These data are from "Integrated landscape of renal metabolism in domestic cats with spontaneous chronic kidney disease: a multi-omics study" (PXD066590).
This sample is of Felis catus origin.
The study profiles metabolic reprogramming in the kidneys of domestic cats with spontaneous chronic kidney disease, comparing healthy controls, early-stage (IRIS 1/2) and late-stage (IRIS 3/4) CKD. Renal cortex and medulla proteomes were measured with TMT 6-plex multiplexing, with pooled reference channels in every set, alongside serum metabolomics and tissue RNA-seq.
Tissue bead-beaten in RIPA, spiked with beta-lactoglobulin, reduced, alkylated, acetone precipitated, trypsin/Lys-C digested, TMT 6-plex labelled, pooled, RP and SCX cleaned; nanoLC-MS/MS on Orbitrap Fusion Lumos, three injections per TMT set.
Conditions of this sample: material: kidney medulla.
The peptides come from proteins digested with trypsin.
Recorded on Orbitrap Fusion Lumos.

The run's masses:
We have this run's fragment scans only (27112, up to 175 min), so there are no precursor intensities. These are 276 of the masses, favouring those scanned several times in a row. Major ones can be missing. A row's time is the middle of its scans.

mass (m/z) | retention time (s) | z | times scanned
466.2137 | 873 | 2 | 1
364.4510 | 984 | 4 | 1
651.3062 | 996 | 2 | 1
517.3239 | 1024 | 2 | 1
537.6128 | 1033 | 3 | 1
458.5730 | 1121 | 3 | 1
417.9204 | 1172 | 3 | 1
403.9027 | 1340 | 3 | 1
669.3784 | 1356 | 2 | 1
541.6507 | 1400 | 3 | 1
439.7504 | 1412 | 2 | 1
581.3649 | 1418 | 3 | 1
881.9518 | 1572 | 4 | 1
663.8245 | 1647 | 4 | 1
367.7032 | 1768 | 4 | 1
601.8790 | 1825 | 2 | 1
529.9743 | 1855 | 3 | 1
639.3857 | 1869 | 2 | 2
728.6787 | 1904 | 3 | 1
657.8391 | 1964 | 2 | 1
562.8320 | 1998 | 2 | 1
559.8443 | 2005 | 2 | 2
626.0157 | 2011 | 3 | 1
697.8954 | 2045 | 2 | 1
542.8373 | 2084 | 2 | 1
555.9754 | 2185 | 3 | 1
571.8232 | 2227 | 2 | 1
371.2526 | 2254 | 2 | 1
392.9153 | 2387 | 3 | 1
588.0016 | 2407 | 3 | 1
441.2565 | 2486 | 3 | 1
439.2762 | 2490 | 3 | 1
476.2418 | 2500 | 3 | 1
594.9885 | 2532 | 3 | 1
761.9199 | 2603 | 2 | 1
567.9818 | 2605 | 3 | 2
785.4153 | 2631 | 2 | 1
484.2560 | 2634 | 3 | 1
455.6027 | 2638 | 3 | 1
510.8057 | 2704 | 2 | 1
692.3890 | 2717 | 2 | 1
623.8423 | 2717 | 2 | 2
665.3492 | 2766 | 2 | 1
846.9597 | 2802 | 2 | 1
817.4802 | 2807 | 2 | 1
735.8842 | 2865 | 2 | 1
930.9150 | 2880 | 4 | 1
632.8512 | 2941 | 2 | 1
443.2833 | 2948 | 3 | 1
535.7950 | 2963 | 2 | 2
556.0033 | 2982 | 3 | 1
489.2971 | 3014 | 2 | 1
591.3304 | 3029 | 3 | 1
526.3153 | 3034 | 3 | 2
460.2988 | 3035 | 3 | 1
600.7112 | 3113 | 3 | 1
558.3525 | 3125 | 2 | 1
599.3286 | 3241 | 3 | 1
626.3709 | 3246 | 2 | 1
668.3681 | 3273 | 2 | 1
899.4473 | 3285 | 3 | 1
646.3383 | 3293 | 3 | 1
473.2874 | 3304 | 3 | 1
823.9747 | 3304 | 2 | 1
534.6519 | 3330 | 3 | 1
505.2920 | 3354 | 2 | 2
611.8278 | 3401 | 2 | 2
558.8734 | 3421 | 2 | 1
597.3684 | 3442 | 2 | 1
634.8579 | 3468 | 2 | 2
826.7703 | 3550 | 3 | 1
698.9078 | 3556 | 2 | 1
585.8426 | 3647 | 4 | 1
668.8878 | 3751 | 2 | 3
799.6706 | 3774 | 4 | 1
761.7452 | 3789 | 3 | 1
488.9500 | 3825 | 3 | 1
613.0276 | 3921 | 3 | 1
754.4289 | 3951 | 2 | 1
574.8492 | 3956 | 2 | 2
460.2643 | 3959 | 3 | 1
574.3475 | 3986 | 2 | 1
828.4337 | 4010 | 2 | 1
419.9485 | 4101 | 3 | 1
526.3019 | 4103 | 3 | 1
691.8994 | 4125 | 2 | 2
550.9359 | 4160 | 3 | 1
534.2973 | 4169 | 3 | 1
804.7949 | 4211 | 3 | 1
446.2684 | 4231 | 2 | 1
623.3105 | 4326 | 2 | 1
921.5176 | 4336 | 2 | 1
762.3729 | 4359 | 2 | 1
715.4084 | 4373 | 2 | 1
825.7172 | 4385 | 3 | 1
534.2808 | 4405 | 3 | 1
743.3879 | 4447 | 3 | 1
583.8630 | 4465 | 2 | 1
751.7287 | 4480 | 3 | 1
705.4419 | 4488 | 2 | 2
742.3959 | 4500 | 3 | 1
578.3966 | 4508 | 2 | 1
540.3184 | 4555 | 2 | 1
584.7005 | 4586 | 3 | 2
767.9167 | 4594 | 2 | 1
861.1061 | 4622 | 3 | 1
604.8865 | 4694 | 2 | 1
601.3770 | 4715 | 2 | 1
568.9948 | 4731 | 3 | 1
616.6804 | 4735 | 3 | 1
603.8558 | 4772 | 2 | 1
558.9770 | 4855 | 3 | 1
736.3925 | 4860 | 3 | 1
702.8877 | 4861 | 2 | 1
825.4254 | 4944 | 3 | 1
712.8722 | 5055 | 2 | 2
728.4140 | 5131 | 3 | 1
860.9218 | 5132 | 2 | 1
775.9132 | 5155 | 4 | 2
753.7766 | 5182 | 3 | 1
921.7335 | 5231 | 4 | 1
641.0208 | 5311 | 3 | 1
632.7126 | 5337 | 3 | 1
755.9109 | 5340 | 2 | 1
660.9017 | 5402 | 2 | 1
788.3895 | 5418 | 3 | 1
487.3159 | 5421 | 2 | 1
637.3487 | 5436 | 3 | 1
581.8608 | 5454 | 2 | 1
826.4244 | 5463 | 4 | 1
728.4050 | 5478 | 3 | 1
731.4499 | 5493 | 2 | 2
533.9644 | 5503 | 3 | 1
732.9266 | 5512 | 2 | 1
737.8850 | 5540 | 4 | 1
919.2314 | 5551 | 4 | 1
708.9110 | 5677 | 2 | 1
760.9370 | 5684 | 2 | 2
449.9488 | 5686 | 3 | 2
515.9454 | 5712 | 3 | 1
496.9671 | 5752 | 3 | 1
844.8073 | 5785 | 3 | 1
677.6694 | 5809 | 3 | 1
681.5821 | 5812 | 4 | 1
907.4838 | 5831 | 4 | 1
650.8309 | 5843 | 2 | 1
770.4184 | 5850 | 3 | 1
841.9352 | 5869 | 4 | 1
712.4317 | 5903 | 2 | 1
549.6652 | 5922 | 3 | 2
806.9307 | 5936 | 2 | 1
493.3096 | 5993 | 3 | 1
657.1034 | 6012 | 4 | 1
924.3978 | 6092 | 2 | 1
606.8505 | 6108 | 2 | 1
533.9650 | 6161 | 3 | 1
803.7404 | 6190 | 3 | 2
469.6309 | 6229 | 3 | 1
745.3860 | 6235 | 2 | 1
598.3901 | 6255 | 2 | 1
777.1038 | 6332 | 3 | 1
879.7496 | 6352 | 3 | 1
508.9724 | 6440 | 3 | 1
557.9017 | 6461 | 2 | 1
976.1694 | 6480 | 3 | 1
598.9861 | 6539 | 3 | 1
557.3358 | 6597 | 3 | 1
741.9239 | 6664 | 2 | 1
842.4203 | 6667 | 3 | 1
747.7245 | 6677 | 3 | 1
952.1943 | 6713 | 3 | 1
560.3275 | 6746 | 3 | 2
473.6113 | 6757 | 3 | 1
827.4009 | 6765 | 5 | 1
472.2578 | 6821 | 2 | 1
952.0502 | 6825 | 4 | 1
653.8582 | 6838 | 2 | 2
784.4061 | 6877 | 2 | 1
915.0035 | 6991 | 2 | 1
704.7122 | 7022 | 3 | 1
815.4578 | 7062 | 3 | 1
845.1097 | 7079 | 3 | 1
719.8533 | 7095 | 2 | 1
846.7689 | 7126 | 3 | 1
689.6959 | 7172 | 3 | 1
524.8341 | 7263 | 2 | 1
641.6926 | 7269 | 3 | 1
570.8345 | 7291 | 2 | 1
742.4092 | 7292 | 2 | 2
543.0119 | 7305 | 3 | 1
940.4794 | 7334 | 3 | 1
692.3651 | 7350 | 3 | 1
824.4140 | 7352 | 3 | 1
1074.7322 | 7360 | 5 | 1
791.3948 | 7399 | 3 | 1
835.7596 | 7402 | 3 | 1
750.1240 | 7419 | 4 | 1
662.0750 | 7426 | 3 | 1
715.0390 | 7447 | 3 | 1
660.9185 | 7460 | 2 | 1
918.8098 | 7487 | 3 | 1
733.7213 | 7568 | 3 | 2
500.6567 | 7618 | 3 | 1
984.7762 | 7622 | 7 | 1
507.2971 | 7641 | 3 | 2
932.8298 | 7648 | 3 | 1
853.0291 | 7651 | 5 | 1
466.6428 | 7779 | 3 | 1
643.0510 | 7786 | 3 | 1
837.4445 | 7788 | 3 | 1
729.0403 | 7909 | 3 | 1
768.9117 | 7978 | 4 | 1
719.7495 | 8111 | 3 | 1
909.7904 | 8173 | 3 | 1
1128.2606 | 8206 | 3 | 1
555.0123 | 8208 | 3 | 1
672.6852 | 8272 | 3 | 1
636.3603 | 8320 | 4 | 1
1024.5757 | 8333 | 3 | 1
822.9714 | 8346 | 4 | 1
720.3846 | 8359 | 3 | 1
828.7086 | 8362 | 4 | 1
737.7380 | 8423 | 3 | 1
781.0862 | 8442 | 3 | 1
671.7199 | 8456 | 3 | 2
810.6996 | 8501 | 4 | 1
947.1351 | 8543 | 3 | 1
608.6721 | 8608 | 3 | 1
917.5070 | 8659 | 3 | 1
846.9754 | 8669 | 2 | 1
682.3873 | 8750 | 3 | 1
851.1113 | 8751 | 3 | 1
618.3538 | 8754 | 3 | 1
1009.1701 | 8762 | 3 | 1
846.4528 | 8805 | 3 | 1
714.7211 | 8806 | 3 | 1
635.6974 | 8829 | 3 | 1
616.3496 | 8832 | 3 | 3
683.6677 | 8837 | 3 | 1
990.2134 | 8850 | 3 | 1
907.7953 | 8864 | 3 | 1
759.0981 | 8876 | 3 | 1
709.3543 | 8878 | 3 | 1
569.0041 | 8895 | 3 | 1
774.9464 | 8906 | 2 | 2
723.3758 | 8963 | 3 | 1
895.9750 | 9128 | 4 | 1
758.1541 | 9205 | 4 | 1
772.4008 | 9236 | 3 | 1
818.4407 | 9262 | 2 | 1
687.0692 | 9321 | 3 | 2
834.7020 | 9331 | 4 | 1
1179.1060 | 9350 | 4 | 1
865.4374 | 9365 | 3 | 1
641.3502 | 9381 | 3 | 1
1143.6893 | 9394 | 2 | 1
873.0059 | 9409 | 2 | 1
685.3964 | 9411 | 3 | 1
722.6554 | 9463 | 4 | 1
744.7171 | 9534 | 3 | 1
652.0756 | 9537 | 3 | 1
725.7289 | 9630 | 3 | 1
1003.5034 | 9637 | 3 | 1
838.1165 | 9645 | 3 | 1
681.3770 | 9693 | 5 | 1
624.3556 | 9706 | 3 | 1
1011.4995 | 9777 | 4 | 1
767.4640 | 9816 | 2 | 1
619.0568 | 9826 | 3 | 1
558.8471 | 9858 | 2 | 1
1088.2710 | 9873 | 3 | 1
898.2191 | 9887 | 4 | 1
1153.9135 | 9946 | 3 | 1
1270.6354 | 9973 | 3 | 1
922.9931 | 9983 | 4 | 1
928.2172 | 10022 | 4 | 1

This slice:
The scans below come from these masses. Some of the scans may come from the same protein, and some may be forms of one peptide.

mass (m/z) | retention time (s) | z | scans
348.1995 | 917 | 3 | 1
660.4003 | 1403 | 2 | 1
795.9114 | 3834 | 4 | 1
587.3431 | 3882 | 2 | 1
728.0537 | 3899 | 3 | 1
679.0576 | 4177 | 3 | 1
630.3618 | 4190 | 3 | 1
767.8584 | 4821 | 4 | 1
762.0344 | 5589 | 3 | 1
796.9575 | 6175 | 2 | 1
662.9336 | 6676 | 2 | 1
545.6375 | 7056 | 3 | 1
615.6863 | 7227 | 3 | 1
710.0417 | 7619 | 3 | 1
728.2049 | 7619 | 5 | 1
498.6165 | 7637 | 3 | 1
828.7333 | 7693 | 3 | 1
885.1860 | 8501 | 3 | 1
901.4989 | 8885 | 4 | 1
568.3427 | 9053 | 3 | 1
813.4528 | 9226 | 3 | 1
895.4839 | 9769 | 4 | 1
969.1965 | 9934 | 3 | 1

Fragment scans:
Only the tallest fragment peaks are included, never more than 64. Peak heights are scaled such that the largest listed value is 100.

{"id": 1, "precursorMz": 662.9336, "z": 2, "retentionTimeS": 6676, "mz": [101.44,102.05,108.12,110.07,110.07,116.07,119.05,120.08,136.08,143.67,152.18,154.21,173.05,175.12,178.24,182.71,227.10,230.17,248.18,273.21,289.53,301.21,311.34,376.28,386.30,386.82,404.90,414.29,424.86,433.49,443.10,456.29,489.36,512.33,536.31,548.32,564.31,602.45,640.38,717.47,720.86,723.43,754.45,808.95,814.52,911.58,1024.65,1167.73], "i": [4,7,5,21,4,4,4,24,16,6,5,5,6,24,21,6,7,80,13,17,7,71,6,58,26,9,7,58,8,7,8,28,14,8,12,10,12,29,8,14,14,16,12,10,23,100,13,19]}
Annotation: cleaved tag 230.17, a1 273.21, b1 301.21, y1 376.28, a2 386.30, b2 414.29, y6++ 456.29, y2 489.36, PPDLL internal 536.31, y3 602.45, y4 717.47, b5 723.43, y5 814.52, y6 911.58, y7 1024.65
Leading candidate: (+229.16)-ALPPDLLK(+229.16), 99%
From: LRRCT domain-containing protein (LRG1, A0ABI8ARC5)

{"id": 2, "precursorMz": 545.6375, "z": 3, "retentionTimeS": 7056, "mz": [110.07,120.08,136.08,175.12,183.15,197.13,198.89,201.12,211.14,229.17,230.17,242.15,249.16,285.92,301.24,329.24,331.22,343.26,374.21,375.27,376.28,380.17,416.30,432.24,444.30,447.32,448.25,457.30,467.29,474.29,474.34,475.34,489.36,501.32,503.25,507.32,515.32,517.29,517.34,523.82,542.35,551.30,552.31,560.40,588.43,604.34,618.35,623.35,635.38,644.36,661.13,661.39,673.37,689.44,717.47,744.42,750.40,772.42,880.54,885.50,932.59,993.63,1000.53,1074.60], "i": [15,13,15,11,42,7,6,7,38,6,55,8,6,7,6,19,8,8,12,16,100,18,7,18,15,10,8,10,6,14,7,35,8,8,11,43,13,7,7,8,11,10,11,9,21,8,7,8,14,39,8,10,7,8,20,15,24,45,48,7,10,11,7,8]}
Annotation: cleaved tag 230.17, a1 301.24, b1 329.24, y1 376.28, y5++ 432.24, y2 507.32, b2 515.32, y3-NH3 618.35, y3 635.38, b3 644.36, a4 744.42, y4 750.40, b4 772.42, b6 1000.53
Leading candidate: (+229.16)-VWEQIDQMK(+229.16), 99%
From: AAA+ ATPase domain-containing protein (DYNC1H1, A0ABI7XU61)

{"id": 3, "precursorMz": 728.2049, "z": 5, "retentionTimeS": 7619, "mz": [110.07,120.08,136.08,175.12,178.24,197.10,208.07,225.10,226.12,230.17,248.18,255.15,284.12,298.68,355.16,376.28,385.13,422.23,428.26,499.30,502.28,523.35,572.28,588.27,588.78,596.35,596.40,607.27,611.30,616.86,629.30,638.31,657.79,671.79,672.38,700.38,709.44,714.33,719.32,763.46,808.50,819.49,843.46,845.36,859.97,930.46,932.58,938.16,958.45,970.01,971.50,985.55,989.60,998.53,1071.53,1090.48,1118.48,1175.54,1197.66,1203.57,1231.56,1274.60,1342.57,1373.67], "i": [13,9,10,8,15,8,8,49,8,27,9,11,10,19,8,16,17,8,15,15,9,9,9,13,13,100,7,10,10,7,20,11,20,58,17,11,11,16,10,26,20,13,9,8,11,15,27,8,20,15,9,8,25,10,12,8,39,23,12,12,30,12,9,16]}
Annotation: imm Y 136.08, y1 175.12, PAG internal 226.12, cleaved tag 230.17, y2-NH3 255.15, GPE internal 284.12, y6++ 298.68, PEQ internal 355.16, y4 428.26, y5 499.30, y6 596.35, b11++ 672.38, y7 709.44, y8 808.50, b6 819.49, PDC(+57.02)LK(+229.16) internal 843.46, b7 932.58, b8 989.60
Leading candidate: AAVK(+229.16)GYLGPEQLPDC(+57.02)LK(+229.16)GC(+57.02)DVVVIPAGVPR, 90%
From: Malate dehydrogenase, mitochondrial (MDH2, K0J107)

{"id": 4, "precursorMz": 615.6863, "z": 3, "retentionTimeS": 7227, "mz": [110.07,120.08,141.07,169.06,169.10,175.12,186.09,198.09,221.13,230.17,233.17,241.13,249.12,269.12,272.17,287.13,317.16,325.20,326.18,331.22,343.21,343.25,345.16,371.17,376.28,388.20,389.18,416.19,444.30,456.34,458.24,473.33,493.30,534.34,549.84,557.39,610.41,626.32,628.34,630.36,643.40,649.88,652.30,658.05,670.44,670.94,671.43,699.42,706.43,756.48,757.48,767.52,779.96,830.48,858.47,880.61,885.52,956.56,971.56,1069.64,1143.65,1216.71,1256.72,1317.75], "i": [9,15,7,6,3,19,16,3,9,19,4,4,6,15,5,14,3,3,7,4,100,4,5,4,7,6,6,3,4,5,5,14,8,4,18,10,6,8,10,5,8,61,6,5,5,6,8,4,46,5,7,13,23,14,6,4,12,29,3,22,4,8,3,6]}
Annotation: imm F 120.08, b2-NH3 169.06, PA internal 169.10, y1 175.12, b2 186.09, TF-CO internal 221.13, cleaved tag 230.17, TF internal 249.12, b3-H2O 269.12, b3 287.13, y3-H2O 325.20, y3-NH3 326.18, y3 343.21, b4-H2O 416.19, y4 458.24, y7++ 493.30, y8++ 549.84, y6 628.34, K(+229.16)GLD internal 643.40, y10++ 649.88, y11++ 706.43, y12++ 779.96, y13++ 830.48, b10-H2O 1256.72
Leading candidate: ANTFIAELK(+229.16)GLDPAR, 99%
From: Malate dehydrogenase, mitochondrial (MDH2, K0J107)

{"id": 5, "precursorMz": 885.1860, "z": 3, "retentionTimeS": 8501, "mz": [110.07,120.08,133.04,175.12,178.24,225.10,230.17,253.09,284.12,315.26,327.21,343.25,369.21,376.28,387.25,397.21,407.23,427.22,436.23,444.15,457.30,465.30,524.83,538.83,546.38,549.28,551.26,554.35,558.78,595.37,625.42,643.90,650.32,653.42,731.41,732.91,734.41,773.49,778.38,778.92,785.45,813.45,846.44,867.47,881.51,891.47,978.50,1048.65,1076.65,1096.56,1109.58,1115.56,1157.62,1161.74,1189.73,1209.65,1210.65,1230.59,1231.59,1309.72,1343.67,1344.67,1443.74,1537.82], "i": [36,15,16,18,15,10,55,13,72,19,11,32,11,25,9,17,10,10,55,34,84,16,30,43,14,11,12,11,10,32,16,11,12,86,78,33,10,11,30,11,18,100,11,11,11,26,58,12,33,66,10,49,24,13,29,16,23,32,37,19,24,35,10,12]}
Annotation: imm F 120.08, cleaved tag 230.17, y1 376.28, b3++ 387.25, PTLD internal 427.22, b5++ 465.30, b6++ 538.83, b7++ 595.37, b8++ 643.90, y4 731.41, y11++ 732.91, b3 773.49, y5 846.44, a6 1048.65, b6 1076.65, y8 1157.62, a7 1161.74, b7 1189.73
Leading candidate: (+229.16)-K(+229.16)ADVGFLPPLPTLDPEEK(+229.16), 99%
From: Albumin domain-containing protein (AFM, A0ABI7XHI1)
Likely also present: (+229.16)-INPVC(+57.02)PADLVIDHSIQVDFNR, charge 3, m/z 884.47; its peaks: y1 175.12, y3 436.23, b2 457.30, y4 551.26, b3 554.35, y5 650.32, b4 653.42, y6 778.38, b5 813.45, y7 891.47, y8 978.50, b8 1096.56, y9 1115.56, b9 1209.65, y10 1230.59, y11 1343.67

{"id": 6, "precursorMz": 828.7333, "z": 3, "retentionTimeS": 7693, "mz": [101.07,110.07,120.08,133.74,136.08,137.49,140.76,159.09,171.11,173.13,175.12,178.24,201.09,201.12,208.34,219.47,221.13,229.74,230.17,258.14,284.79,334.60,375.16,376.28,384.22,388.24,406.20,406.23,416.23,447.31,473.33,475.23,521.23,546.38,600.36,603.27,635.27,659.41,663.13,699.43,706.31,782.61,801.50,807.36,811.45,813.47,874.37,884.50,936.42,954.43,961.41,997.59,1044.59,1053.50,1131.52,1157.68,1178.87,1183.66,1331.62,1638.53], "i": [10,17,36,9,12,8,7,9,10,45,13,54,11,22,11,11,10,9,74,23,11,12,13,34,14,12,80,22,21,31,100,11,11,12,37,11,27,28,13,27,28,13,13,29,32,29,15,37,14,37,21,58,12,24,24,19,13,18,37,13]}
Annotation: nothing assigned
Leading candidate: none found

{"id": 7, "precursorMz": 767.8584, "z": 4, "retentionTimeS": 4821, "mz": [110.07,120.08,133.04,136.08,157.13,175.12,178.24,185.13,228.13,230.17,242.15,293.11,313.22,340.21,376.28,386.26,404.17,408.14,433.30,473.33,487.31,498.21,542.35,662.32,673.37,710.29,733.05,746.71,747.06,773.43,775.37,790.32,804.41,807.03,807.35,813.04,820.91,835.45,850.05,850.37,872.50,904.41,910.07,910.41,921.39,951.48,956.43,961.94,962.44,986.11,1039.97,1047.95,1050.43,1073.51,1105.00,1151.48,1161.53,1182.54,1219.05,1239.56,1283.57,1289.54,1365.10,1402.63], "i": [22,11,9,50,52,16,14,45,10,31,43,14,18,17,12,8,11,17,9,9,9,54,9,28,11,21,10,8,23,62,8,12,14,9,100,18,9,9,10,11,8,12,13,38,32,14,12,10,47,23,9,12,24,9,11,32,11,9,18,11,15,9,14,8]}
Annotation: imm H 110.07, imm C(cam) 133.04, imm Y 136.08, a2 157.13, y1 175.12, b2 185.13, AGV internal 228.13, cleaved tag 230.17, b3 242.15, YE internal 293.11, y6++ 404.17, YED internal 408.14, K(+229.16)E internal 487.31, y3 498.21, y5 710.29, y6-NH3 790.32, y6 807.35, y19+++ 910.07, y19+++ iso1 910.41, y7 921.39, y14++ 1047.95, y8 1050.43, y9 1151.48
Leading candidate: IAGVYEDLLK(+229.16)EC(+57.02)C(+57.02)HTENPPDC(+57.02)YR, 99%
From: Albumin domain-containing protein (AFM, A0ABI7XHI1)

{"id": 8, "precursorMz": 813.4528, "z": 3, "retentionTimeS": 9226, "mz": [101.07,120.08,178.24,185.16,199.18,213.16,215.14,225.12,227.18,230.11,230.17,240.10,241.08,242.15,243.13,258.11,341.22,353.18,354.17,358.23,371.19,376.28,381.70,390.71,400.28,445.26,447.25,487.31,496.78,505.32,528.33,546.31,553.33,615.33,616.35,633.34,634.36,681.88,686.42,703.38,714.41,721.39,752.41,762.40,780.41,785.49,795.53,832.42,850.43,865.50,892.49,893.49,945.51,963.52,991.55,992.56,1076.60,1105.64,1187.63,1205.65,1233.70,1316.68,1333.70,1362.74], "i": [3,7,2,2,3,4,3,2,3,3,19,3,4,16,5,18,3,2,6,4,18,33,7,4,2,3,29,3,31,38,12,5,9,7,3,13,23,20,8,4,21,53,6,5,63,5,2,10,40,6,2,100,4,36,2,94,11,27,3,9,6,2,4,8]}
Annotation: imm Q 101.07, imm F 120.08, LV-CO internal 185.16, IL-CO internal 199.18, LV internal 213.16, EI-CO internal 215.14, EI-H2O internal 225.12, IL internal 227.18, QE-CO internal 230.11, cleaved tag 230.17, QE-H2O internal 240.10, LQ internal 242.15, EI internal 243.13, QE internal 258.11, VLQ internal 341.22, LQE-H2O internal 353.18, b1 358.23, LQE internal 371.19, y1 376.28, b2 445.26, y2-H2O 487.31, y2 505.32, b3 546.31, b4-H2O 615.33, y3-H2O 616.35, b4 633.34, y3 634.36, y4-H2O 703.38, y4 721.39, a5 752.41, b5-H2O 762.40, b5 780.41, y5-H2O 832.42, y5 850.43, a6 865.50, b6 893.49, y6-H2O 945.51, y6 963.52, b7 992.56, y7 1076.60, b8 1105.64, y8-H2O 1187.63, y8 1205.65, b9 1233.70, y9-NH3 1316.68, y9 1333.70, b10 1362.74
Leading candidate: (+229.16)-QSTSFLVLQEILESEEK(+229.16), 99%
From: PDZ and LIM domain 1 (PDLIM1, A0ABI7XWP8)

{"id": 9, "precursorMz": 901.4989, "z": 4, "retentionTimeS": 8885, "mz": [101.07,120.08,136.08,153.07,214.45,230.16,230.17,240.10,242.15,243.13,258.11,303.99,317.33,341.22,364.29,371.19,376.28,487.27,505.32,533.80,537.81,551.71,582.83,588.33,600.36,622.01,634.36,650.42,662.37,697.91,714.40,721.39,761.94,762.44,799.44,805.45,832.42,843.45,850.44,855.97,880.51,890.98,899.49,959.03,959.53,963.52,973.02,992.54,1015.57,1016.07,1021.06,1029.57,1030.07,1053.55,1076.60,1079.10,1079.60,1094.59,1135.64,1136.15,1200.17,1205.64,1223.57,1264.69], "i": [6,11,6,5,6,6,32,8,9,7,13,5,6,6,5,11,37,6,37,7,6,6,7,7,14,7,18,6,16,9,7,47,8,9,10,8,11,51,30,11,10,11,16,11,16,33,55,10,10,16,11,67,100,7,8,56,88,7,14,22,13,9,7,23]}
Against scan 8, this peptide measures about 1164.63 Da heavier. The peaks in common include scan 8's y1, y2, y3, y4, y5, y6, y7 and y8.
Annotation: imm Q 101.07, imm F 120.08, cleaved tag 230.17, QE-H2O internal 240.10, LQ internal 242.15, EL internal 243.13, QE internal 258.11, VLQ internal 341.22, LQE internal 371.19, y1 376.28, b2 487.27, y2 505.32, b3 600.36, y3 634.36, b8++ 697.91, b4 714.40, y4 721.39, b9++ 761.94, b9++ iso1 762.44, b10++ 805.45, y5-H2O 832.42, b5 843.45, y5 850.44, b11++ 855.97, b12-NH3++ 890.98, b12++ 899.49, y6 963.52, b13++ 973.02, b14-NH3++ 1021.06, b14++ 1029.57, b14++ iso1 1030.07, y7 1076.60, b15++ 1079.10, b15++ iso1 1079.60, b16++ 1135.64, b16++ iso1 1136.15, y8 1205.64
Leading candidate: (+229.16)-QELNEPPK(+229.16)QSTSFLVLQEILESEEK(+229.16), 99%
From: PDZ and LIM domain 1 (PDLIM1, A0ABI7XWP8)

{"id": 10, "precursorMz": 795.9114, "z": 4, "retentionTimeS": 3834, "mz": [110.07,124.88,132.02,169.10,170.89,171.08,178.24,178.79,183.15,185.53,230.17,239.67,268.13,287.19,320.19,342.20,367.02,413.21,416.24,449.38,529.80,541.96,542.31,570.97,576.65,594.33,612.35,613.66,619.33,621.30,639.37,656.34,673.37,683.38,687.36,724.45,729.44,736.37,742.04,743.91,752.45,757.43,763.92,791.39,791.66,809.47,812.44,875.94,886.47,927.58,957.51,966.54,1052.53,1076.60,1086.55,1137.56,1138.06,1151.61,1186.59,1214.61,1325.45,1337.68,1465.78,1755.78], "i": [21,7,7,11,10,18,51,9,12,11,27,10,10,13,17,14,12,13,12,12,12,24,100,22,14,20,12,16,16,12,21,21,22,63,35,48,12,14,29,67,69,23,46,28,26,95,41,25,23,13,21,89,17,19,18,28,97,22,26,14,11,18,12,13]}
Annotation: imm H 110.07, cleaved tag 230.17, b9+++ 541.96, b10+++ 570.97, b6++ 594.33, y6-NH3 612.35, b11+++ 613.66, b12+++ 656.34, b7++ 687.36, b14+++ 742.04, b8++ 743.91, y7 757.43, p-NH3++++ 791.66, b9++ 812.44, y8 886.47, y9 957.51, y10 1086.55, y11 1214.61
Leading candidate: (+229.16)-QDNK(+229.16)ENWLHSQQQEAEQQAALAR, 99%
From: Calponin-homology (CH) domain-containing protein (SMTN, A0ABI7ZSC8)

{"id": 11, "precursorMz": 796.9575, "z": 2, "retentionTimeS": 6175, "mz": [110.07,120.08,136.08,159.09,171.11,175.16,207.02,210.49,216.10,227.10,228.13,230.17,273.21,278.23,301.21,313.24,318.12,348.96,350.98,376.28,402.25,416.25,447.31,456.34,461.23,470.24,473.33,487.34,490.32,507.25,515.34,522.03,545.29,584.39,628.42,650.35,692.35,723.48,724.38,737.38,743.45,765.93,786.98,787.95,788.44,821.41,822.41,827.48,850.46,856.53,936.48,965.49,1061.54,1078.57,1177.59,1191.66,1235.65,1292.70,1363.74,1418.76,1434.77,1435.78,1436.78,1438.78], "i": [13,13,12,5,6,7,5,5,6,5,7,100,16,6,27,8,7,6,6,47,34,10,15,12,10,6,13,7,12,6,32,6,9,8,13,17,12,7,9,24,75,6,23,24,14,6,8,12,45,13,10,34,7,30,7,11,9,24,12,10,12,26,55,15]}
Annotation: cleaved tag 230.17, a1 273.21, b1 301.21, y1 376.28, b2 402.25, a3 487.34, y2 490.32, b3 515.34, b4 628.42, y3 650.35, y4 737.38, b5 743.45, p-H2O++ 787.95, p-NH3++ 788.44, y5 850.46, b6 856.53, y6 965.49, y7-NH3 1061.54, y7 1078.57, y8 1191.66, y9 1292.70
Leading candidate: (+229.16)-ATILDLSC(+57.02)NK(+229.16), 99%
From: Leucine rich repeat containing 59 (LRRC59, A0ABI8ADK7)

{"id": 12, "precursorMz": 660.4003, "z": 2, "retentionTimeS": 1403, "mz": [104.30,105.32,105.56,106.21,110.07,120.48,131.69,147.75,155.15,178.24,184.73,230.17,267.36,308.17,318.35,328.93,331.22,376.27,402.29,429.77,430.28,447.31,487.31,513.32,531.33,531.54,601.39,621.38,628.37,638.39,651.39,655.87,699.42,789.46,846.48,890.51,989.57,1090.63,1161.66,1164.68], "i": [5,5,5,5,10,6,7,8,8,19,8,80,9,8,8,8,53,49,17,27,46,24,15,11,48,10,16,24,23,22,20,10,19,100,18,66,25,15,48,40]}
Annotation: cleaved tag 230.17, b1 331.22, y1 376.27, a2 402.29, b2 430.28, y2 447.31, b3-H2O 513.32, b3 531.33, y4 621.38, p-H2O++ 651.39, b5 699.42, y6 789.46, y7 890.51, y8 989.57
Leading candidate: (+229.16)-TVTPASSAK(+229.16), 99%
From: Dihydropyrimidinase-related protein 2 (DPYSL2, A0ABI7XY36)

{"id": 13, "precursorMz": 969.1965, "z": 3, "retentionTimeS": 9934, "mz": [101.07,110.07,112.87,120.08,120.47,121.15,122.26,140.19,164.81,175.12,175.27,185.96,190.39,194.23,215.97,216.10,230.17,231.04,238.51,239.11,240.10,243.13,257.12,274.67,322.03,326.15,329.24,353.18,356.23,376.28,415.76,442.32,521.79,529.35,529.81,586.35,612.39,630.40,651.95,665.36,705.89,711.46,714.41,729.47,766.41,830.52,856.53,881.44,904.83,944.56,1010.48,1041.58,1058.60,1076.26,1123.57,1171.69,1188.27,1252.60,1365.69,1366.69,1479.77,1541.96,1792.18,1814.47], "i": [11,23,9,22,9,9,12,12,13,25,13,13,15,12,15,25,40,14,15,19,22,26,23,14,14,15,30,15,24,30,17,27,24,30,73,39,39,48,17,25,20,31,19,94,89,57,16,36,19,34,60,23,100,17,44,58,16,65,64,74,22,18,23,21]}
Annotation: imm Q 101.07, imm F 120.08, y1 175.12, TN internal 216.10, cleaved tag 230.17, IE internal 243.13, QQ internal 257.12, b1 329.24, b2 442.32, b3 529.35, b4-H2O 612.39, b4 630.40, y5 665.36, b5-H2O 711.46, b5 729.47, y6 766.41, b6 830.52, y7 881.44, b7 944.56, y8 1010.48, b8-NH3 1041.58, b8 1058.60, y9 1123.57, b9 1171.69, y10 1252.60, y11 1365.69, y11 iso1 1366.69
Leading candidate: (+229.16)-VISTVTNNIQQIIEIEDTFETLR, 99%
From: Transforming growth factor-beta-induced protein ig-h3 (TGFBI, A0ABI7XVH3)

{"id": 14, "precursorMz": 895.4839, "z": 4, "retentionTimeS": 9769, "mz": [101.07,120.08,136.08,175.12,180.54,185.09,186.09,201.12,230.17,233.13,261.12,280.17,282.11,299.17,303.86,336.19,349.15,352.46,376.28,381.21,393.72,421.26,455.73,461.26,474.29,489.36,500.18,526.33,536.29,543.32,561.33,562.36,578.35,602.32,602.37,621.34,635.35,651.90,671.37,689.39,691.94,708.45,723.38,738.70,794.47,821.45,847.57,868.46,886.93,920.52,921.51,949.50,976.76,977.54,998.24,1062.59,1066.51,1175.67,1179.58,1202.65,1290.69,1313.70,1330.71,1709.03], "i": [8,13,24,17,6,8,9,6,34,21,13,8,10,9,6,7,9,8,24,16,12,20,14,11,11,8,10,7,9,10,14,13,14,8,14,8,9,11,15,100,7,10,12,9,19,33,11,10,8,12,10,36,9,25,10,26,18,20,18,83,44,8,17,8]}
Annotation: imm Q 101.07, imm F 120.08, imm Y 136.08, y1 175.12, PS internal 185.09, GQ internal 186.09, LS internal 201.12, cleaved tag 230.17, PY-CO internal 233.13, PY internal 261.12, LGQ internal 299.17, GQY internal 349.15, y3 421.26, b2 474.29, y4 536.29, b3-H2O 543.32, b3 561.33, PYLLD internal 602.32, y5 635.35, b4-H2O 671.37, b4 689.39, y7 821.45, y8 920.52, a6 921.51, b6 949.50, y9 977.54, b7 1062.59, b8 1175.67, y11 1202.65, b9 1290.69, y12-NH3 1313.70, y12 1330.71
Leading candidate: (+229.16)-MLSQPYLLDPSITLGQYVQPQGVSVVDFVR, 99%
From: Elongation factor Ts, mitochondrial (TSFM, A0ABI7X906)

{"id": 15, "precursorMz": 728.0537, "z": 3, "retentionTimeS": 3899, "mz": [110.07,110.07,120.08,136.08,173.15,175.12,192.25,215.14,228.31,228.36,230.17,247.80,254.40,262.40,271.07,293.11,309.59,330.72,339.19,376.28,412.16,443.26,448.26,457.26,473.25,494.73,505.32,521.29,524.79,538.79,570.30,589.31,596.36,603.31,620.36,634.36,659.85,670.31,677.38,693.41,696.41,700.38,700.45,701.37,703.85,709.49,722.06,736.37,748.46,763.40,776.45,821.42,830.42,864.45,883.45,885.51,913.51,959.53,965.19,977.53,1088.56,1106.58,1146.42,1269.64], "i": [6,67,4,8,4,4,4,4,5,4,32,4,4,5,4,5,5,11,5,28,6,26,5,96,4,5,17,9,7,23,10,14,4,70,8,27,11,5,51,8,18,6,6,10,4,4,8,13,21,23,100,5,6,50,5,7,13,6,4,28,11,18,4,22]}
Annotation: imm H 110.07, imm Y 136.08, LT internal 215.14, cleaved tag 230.17, YE internal 293.11, y1 376.28, b6-H2O++ 448.26, b6++ 457.26, y2 505.32, b2 521.29, b7++ 538.79, b8++ 603.31, b3 620.36, y3 634.36, b9++ 659.85, b4 677.38, b10-H2O++ 701.37, y9++ 703.85, p-H2O+++ 722.06, a5 748.46, y4 763.40, b5 776.45, b12-H2O++ 830.42, y5 864.45, a6 885.51, b6 913.51, y6-H2O 959.53, y6 977.53, y7-H2O 1088.56, y7 1106.58, y8 1269.64
Leading candidate: (+229.16)-YQVGVHYELTEEEK(+229.16), 99%
From: AAA+ ATPase domain-containing protein (DYNC1H1, A0ABI7XU61)

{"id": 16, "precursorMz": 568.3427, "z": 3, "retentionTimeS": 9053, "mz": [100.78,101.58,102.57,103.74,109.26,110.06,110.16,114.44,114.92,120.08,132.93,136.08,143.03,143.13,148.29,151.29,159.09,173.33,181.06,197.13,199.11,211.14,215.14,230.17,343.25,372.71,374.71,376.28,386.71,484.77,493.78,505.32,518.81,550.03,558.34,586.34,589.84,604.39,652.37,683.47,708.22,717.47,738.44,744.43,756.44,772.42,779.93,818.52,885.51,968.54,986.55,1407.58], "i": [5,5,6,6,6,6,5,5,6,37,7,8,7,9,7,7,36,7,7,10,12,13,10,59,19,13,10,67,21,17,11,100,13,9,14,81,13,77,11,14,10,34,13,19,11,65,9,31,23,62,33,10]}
Annotation: imm W 159.09, LT-H2O internal 197.13, LT internal 215.14, cleaved tag 230.17, b1 343.25, y1 376.28, y2 505.32, a3 558.34, b3 586.34, y3 604.39, y4 717.47, a4 744.43, b4 772.42, y5 818.52, b5 885.51, b6-H2O 968.54, b6 986.55
Leading candidate: (+229.16)-INEWLTLVEK(+229.16), 99%
From: AAA+ ATPase domain-containing protein (DYNC1H1, A0ABI7XU61)

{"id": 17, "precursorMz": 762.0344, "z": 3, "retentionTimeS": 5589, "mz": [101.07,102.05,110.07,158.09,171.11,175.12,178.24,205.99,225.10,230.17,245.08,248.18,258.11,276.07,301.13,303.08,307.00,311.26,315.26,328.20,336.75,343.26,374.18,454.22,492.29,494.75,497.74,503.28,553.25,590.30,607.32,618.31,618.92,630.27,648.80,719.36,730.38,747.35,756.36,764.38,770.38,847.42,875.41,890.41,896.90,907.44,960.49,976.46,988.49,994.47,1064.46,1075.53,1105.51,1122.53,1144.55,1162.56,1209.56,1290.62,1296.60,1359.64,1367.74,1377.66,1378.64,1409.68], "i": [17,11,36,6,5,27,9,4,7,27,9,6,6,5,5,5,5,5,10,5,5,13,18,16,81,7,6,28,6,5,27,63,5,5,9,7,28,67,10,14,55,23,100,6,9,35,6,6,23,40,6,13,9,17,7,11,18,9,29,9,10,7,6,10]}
Annotation: imm Q 101.07, imm E 102.05, imm H 110.07, y1-NH3 158.09, GL internal 171.11, y1 175.12, SH internal 225.10, cleaved tag 230.17, DE internal 245.08, EQ internal 258.11, C(+57.02)D internal 276.07, HY internal 301.13, a1 315.26, y3-NH3 328.20, b1 343.26, y7++ 454.22, y4 492.29, y8++ 497.74, b2 503.28, y9-NH3++ 553.25, y5-NH3 590.30, y5 607.32, b3 618.31, y11++ 648.80, a4 719.36, b4 747.35, p-NH3+++ 756.36, y6 770.38, a5 847.42, b5 875.41, y7-NH3 890.41, b13++ 896.90, y7 907.44, y8-H2O 976.46, b6 988.49, y8 994.47, b7 1075.53, y9-NH3 1105.51, y9 1122.53, b8-H2O 1144.55, b8 1162.56, y10 1209.56, b9 1290.62, y11 1296.60, b10-H2O 1359.64, b10 1377.66, y12 1409.68
Leading candidate: (+229.16)-LC(+57.02)DEQLSSQSHYDFGLR, 99%
From: AAA+ ATPase domain-containing protein (DYNC1H1, A0ABI7XU61)

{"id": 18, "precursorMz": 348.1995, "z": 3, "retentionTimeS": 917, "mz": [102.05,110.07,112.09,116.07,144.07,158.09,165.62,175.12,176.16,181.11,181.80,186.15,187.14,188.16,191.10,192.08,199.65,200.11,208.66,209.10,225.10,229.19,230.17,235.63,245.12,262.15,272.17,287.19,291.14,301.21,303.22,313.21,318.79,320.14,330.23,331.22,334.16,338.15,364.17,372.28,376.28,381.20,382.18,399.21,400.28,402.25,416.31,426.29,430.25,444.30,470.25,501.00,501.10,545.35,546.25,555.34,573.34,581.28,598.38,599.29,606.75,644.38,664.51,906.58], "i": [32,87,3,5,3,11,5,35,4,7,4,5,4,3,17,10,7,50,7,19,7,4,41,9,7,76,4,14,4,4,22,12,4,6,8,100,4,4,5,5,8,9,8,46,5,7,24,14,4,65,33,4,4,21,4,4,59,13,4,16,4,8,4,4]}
Annotation: imm E 102.05, imm H 110.07, imm R-NH3 112.09, y1-NH3 158.09, y1 175.12, AH-CO internal 181.11, y3-H2O++ 191.10, y3++ 200.11, AH internal 209.10, HS internal 225.10, cleaved tag 230.17, y4++ 235.63, y2-NH3 245.12, y2 262.15, y5-H2O++ 291.14, a1 303.22, EAH-H2O internal 320.14, b1 331.22, EAH internal 338.15, y3-H2O 381.20, y3-NH3 382.18, y3 399.21, a2 416.31, b2-H2O 426.29, b2 444.30, y4 470.25, a3 545.35, b3-H2O 555.34, b3 573.34, y5-H2O 581.28, y5 599.29, b4 644.38
Leading candidate: (+229.16)-TIEAHSR, 99%
From: Dihydropyrimidinase-related protein 2 (DPYSL2, A0ABI7XY36)

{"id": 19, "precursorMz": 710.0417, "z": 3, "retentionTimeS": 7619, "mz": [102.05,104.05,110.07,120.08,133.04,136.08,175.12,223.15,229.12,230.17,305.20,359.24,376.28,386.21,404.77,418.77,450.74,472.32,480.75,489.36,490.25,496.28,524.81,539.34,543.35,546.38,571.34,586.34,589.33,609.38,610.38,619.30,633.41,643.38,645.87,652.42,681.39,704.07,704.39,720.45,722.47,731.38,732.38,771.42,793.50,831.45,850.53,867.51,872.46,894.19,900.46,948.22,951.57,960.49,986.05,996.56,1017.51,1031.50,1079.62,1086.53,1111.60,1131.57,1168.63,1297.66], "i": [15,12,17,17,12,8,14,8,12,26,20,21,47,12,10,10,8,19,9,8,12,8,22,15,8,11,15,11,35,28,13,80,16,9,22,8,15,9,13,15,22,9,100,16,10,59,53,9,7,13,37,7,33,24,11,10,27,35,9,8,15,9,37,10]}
Annotation: imm E 102.05, imm M 104.05, imm H 110.07, imm C(cam) 133.04, y1 175.12, VE internal 229.12, cleaved tag 230.17, y5++ 305.20, y3 359.24, y4 472.32, b2 490.25, y5 609.38, b3 619.30, a4 704.39, y6 722.47, b4 732.38, y7 793.50, b5 831.45, y8 850.53, y9 951.57, b6 960.49, b7 1017.51, y10 1111.60, y11 1168.63, y12 1297.66
Leading candidate: (+229.16)-MEEIVEGC(+57.02)TGALHILAR, 99%
From: Catenin beta 1 (CTNNB1, A0ABI7WMP4)
Likely also present: (+229.16)-NVQAEEMVEFSSGLK(+229.16), charge 3, m/z 709.38; its peaks: y1 376.28, y2 489.36, y3 546.38, b3 571.34, y4 633.41, y5 720.45, b5 771.42, b6 900.46, y7 996.56, b7 1031.50

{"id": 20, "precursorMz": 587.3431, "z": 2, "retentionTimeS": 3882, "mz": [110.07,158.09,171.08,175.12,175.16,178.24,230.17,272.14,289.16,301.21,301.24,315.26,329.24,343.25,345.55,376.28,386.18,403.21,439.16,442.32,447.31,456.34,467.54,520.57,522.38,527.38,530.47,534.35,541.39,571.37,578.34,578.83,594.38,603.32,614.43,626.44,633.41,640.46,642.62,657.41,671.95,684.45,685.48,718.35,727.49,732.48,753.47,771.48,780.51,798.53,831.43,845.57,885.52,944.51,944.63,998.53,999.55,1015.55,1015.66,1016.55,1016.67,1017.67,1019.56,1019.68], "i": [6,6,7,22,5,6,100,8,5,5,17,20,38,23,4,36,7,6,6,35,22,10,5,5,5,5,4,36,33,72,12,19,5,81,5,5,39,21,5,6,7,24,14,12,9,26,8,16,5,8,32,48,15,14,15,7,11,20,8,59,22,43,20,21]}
Annotation: y1-NH3 158.09, y1 175.12, cleaved tag 230.17, y2-NH3 272.14, y2 289.16, a1 315.26, b1 343.25, y3-NH3 386.18, y3 403.21, b2 456.34, b3 571.37, p-H2O++ 578.34, p-NH3++ 578.83, y5 603.32, b4 684.45, y6 718.35, b5-H2O 753.47, b5 771.48, y7 831.43, b6 885.52
Leading candidate: (+229.16)-ILDLSNNR, 98%
From: LRRCT domain-containing protein (LRG1, A0ABI8ARC5)
Likely also present: (+229.16)-VLVVSAK(+229.16), charge 2, m/z 587.40; its peaks: y1 376.28, b2 442.32, y2 447.31, y3 534.35, b3 541.39, y4 633.41, b4 640.46, b5 727.49, y5 732.48, b6 798.53, y6 845.57

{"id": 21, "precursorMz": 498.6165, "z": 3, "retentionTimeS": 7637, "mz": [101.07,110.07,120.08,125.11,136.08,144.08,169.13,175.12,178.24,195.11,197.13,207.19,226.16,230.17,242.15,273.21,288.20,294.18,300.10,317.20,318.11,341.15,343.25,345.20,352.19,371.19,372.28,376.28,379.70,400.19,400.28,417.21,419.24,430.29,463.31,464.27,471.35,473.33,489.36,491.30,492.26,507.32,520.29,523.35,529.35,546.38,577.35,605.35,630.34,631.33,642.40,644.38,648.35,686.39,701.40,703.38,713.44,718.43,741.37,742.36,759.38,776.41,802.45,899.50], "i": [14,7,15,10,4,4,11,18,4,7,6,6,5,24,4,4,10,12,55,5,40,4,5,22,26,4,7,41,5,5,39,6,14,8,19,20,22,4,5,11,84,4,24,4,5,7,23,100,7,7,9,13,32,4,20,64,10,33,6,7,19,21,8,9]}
Annotation: imm Q 101.07, imm F 120.08, y1 175.12, cleaved tag 230.17, LQ internal 242.15, y2 288.20, a1 317.20, b1 345.20, y6-H2O++ 379.70, y3 419.24, a2 464.27, b2 492.26, y4 520.29, a3 577.35, b3 605.35, y5-H2O 630.34, y5-NH3 631.33, y5 648.35, b4 718.43, y6-NH3 759.38, y6 776.41
Leading candidate: (+229.16)-DFLLQQTMLR, 99%
From: Lactoylglutathione lyase (GLO1, A0ABI7ZTD3)

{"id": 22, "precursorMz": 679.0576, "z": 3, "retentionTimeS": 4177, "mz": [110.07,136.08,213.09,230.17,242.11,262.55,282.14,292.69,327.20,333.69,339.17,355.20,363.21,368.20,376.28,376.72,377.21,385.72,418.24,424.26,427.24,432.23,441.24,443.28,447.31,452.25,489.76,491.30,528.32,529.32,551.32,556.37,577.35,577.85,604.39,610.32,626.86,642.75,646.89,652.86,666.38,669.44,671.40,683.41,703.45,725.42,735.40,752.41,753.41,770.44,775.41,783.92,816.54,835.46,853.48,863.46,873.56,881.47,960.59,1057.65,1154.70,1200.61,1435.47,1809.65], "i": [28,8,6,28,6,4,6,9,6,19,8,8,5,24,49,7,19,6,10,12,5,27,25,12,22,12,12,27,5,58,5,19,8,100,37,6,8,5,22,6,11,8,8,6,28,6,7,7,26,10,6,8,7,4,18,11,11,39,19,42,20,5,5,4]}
Annotation: imm H 110.07, cleaved tag 230.17, PSG internal 242.11, PPS internal 282.14, b4++ 333.69, PPSG internal 339.17, PSGL internal 355.20, b5-H2O++ 368.20, y1 376.28, b5++ 377.21, b6-H2O++ 432.23, b6++ 441.24, PPSGL internal 452.25, b7++ 489.76, y2 491.30, b3 529.32, PPSGLV internal 551.32, y9++ 577.85, y3 604.39, b10++ 610.32, b4 666.38, y4 703.45, a5 725.42, b5-H2O 735.40, b5 753.41, y5 816.54, a6 853.48, b6-H2O 863.46, y6 873.56, b6 881.47, y7 960.59, y8 1057.65, y9 1154.70
Leading candidate: (+229.16)-ALDHSQPPSGLVIDK(+229.16), 99%
From: PDZ and LIM domain 1 (PDLIM1, A0ABI7XWP8)

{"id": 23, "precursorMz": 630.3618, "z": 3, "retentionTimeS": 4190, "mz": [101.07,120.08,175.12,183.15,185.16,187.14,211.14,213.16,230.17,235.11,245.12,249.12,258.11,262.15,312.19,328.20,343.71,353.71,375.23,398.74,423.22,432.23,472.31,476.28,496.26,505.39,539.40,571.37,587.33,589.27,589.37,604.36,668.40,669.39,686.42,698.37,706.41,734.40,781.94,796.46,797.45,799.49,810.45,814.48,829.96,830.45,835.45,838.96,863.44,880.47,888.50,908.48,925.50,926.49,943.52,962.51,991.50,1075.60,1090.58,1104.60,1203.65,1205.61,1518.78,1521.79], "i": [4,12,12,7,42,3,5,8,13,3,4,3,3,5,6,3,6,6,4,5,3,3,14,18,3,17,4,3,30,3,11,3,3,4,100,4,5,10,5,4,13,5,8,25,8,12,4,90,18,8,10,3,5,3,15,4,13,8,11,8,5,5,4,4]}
Annotation: imm Q 101.07, imm F 120.08, y1 175.12, PL-CO internal 183.15, a2 185.16, PL internal 211.14, b2 213.16, cleaved tag 230.17, y2-NH3 245.12, EQ internal 258.11, y2 262.15, PLT internal 312.19, y6++ 343.71, y3 375.23, y7-H2O++ 398.74, GGK(+229.16) internal 472.31, y4 476.28, VGGK(+229.16) internal 571.37, GGK(+229.16)D internal 587.33, y5 589.37, y6-H2O 668.40, y6-NH3 669.39, y6 686.42, y11++ 781.94, y7-H2O 796.46, y7-NH3 797.45, b6 799.49, y12++ 810.45, y7 814.48, y13-H2O++ 829.96, y13-NH3++ 830.45, y13++ 838.96, y14++ 888.50, y8-H2O 925.50, y8-NH3 926.49, y8 943.52, b8 1075.60, y9 1090.58, b9 1203.65, y10 1205.61
Leading candidate: LVGGK(+229.16)DFEQPLTISR, 99%
From: PDZ and LIM domain 1 (PDLIM1, A0ABI7XWP8)

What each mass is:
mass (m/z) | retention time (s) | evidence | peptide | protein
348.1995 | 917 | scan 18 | (+229.16)-TIEAHSR | DPYSL2
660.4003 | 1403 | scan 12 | (+229.16)-TVTPASSAK(+229.16) | DPYSL2
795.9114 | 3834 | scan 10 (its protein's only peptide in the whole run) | (+229.16)-QDNK(+229.16)ENWLHSQQQEAEQQAALAR | SMTN (rests on one peptide)
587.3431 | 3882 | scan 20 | (+229.16)-ILDLSNNR | LRG1
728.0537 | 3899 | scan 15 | (+229.16)-YQVGVHYELTEEEK(+229.16) | DYNC1H1
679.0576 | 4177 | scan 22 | (+229.16)-ALDHSQPPSGLVIDK(+229.16) | PDLIM1
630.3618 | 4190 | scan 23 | LVGGK(+229.16)DFEQPLTISR | PDLIM1
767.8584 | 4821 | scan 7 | IAGVYEDLLK(+229.16)EC(+57.02)C(+57.02)HTENPPDC(+57.02)YR | AFM
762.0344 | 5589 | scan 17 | (+229.16)-LC(+57.02)DEQLSSQSHYDFGLR | DYNC1H1
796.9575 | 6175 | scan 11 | (+229.16)-ATILDLSC(+57.02)NK(+229.16) | LRRC59
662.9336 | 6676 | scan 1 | (+229.16)-ALPPDLLK(+229.16) | LRG1
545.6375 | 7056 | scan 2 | (+229.16)-VWEQIDQMK(+229.16) | DYNC1H1
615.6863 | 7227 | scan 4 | ANTFIAELK(+229.16)GLDPAR | MDH2
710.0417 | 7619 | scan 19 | (+229.16)-MEEIVEGC(+57.02)TGALHILAR | CTNNB1
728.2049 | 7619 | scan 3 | AAVK(+229.16)GYLGPEQLPDC(+57.02)LK(+229.16)GC(+57.02)DVVVIPAGVPR | MDH2
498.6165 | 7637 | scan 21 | (+229.16)-DFLLQQTMLR | GLO1
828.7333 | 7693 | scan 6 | unknown | -
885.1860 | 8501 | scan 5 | (+229.16)-K(+229.16)ADVGFLPPLPTLDPEEK(+229.16) | AFM
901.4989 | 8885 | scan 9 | (+229.16)-QELNEPPK(+229.16)QSTSFLVLQEILESEEK(+229.16) | PDLIM1
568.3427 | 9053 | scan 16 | (+229.16)-INEWLTLVEK(+229.16) | DYNC1H1
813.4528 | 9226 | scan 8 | (+229.16)-QSTSFLVLQEILESEEK(+229.16) | PDLIM1
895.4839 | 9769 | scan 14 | (+229.16)-MLSQPYLLDPSITLGQYVQPQGVSVVDFVR | TSFM
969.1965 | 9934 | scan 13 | (+229.16)-VISTVTNNIQQIIEIEDTFETLR | TGFBI

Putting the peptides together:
- Scans 1 and 20: 2 peptides of LRRCT domain-containing protein (LRG1, A0ABI8ARC5). These scans cover residues 266-273 and 276-283 of its 420 residues.
- Scans 2, 15, 16 and 17: 4 peptides of AAA+ ATPase domain-containing protein (DYNC1H1, A0ABI7XU61). These scans cover residues 1004-1017, 1339-1347, 1698-1707 and 2075-2091 of its 4447 residues.
- Scans 3 and 4: 2 peptides of Malate dehydrogenase, mitochondrial (MDH2, K0J107). These scans cover residues 75-104 and 177-191 of its 338 residues.
- Scans 5 and 7: 2 peptides of Albumin domain-containing protein (AFM, A0ABI7XHI1). These scans cover residues 130-147 and 373-395 of its 601 residues.
- Scans 8, 9, 22 and 23: 4 peptides of PDZ and LIM domain 1 (PDLIM1, A0ABI7XWP8). These scans cover residues 52-66, 212-226 and 238-262 of its 363 residues.
- Scans 12 and 18: 2 peptides of Dihydropyrimidinase-related protein 2 (DPYSL2, A0ABI7XY36). These scans cover residues 162-168 and 617-625 of its 677 residues.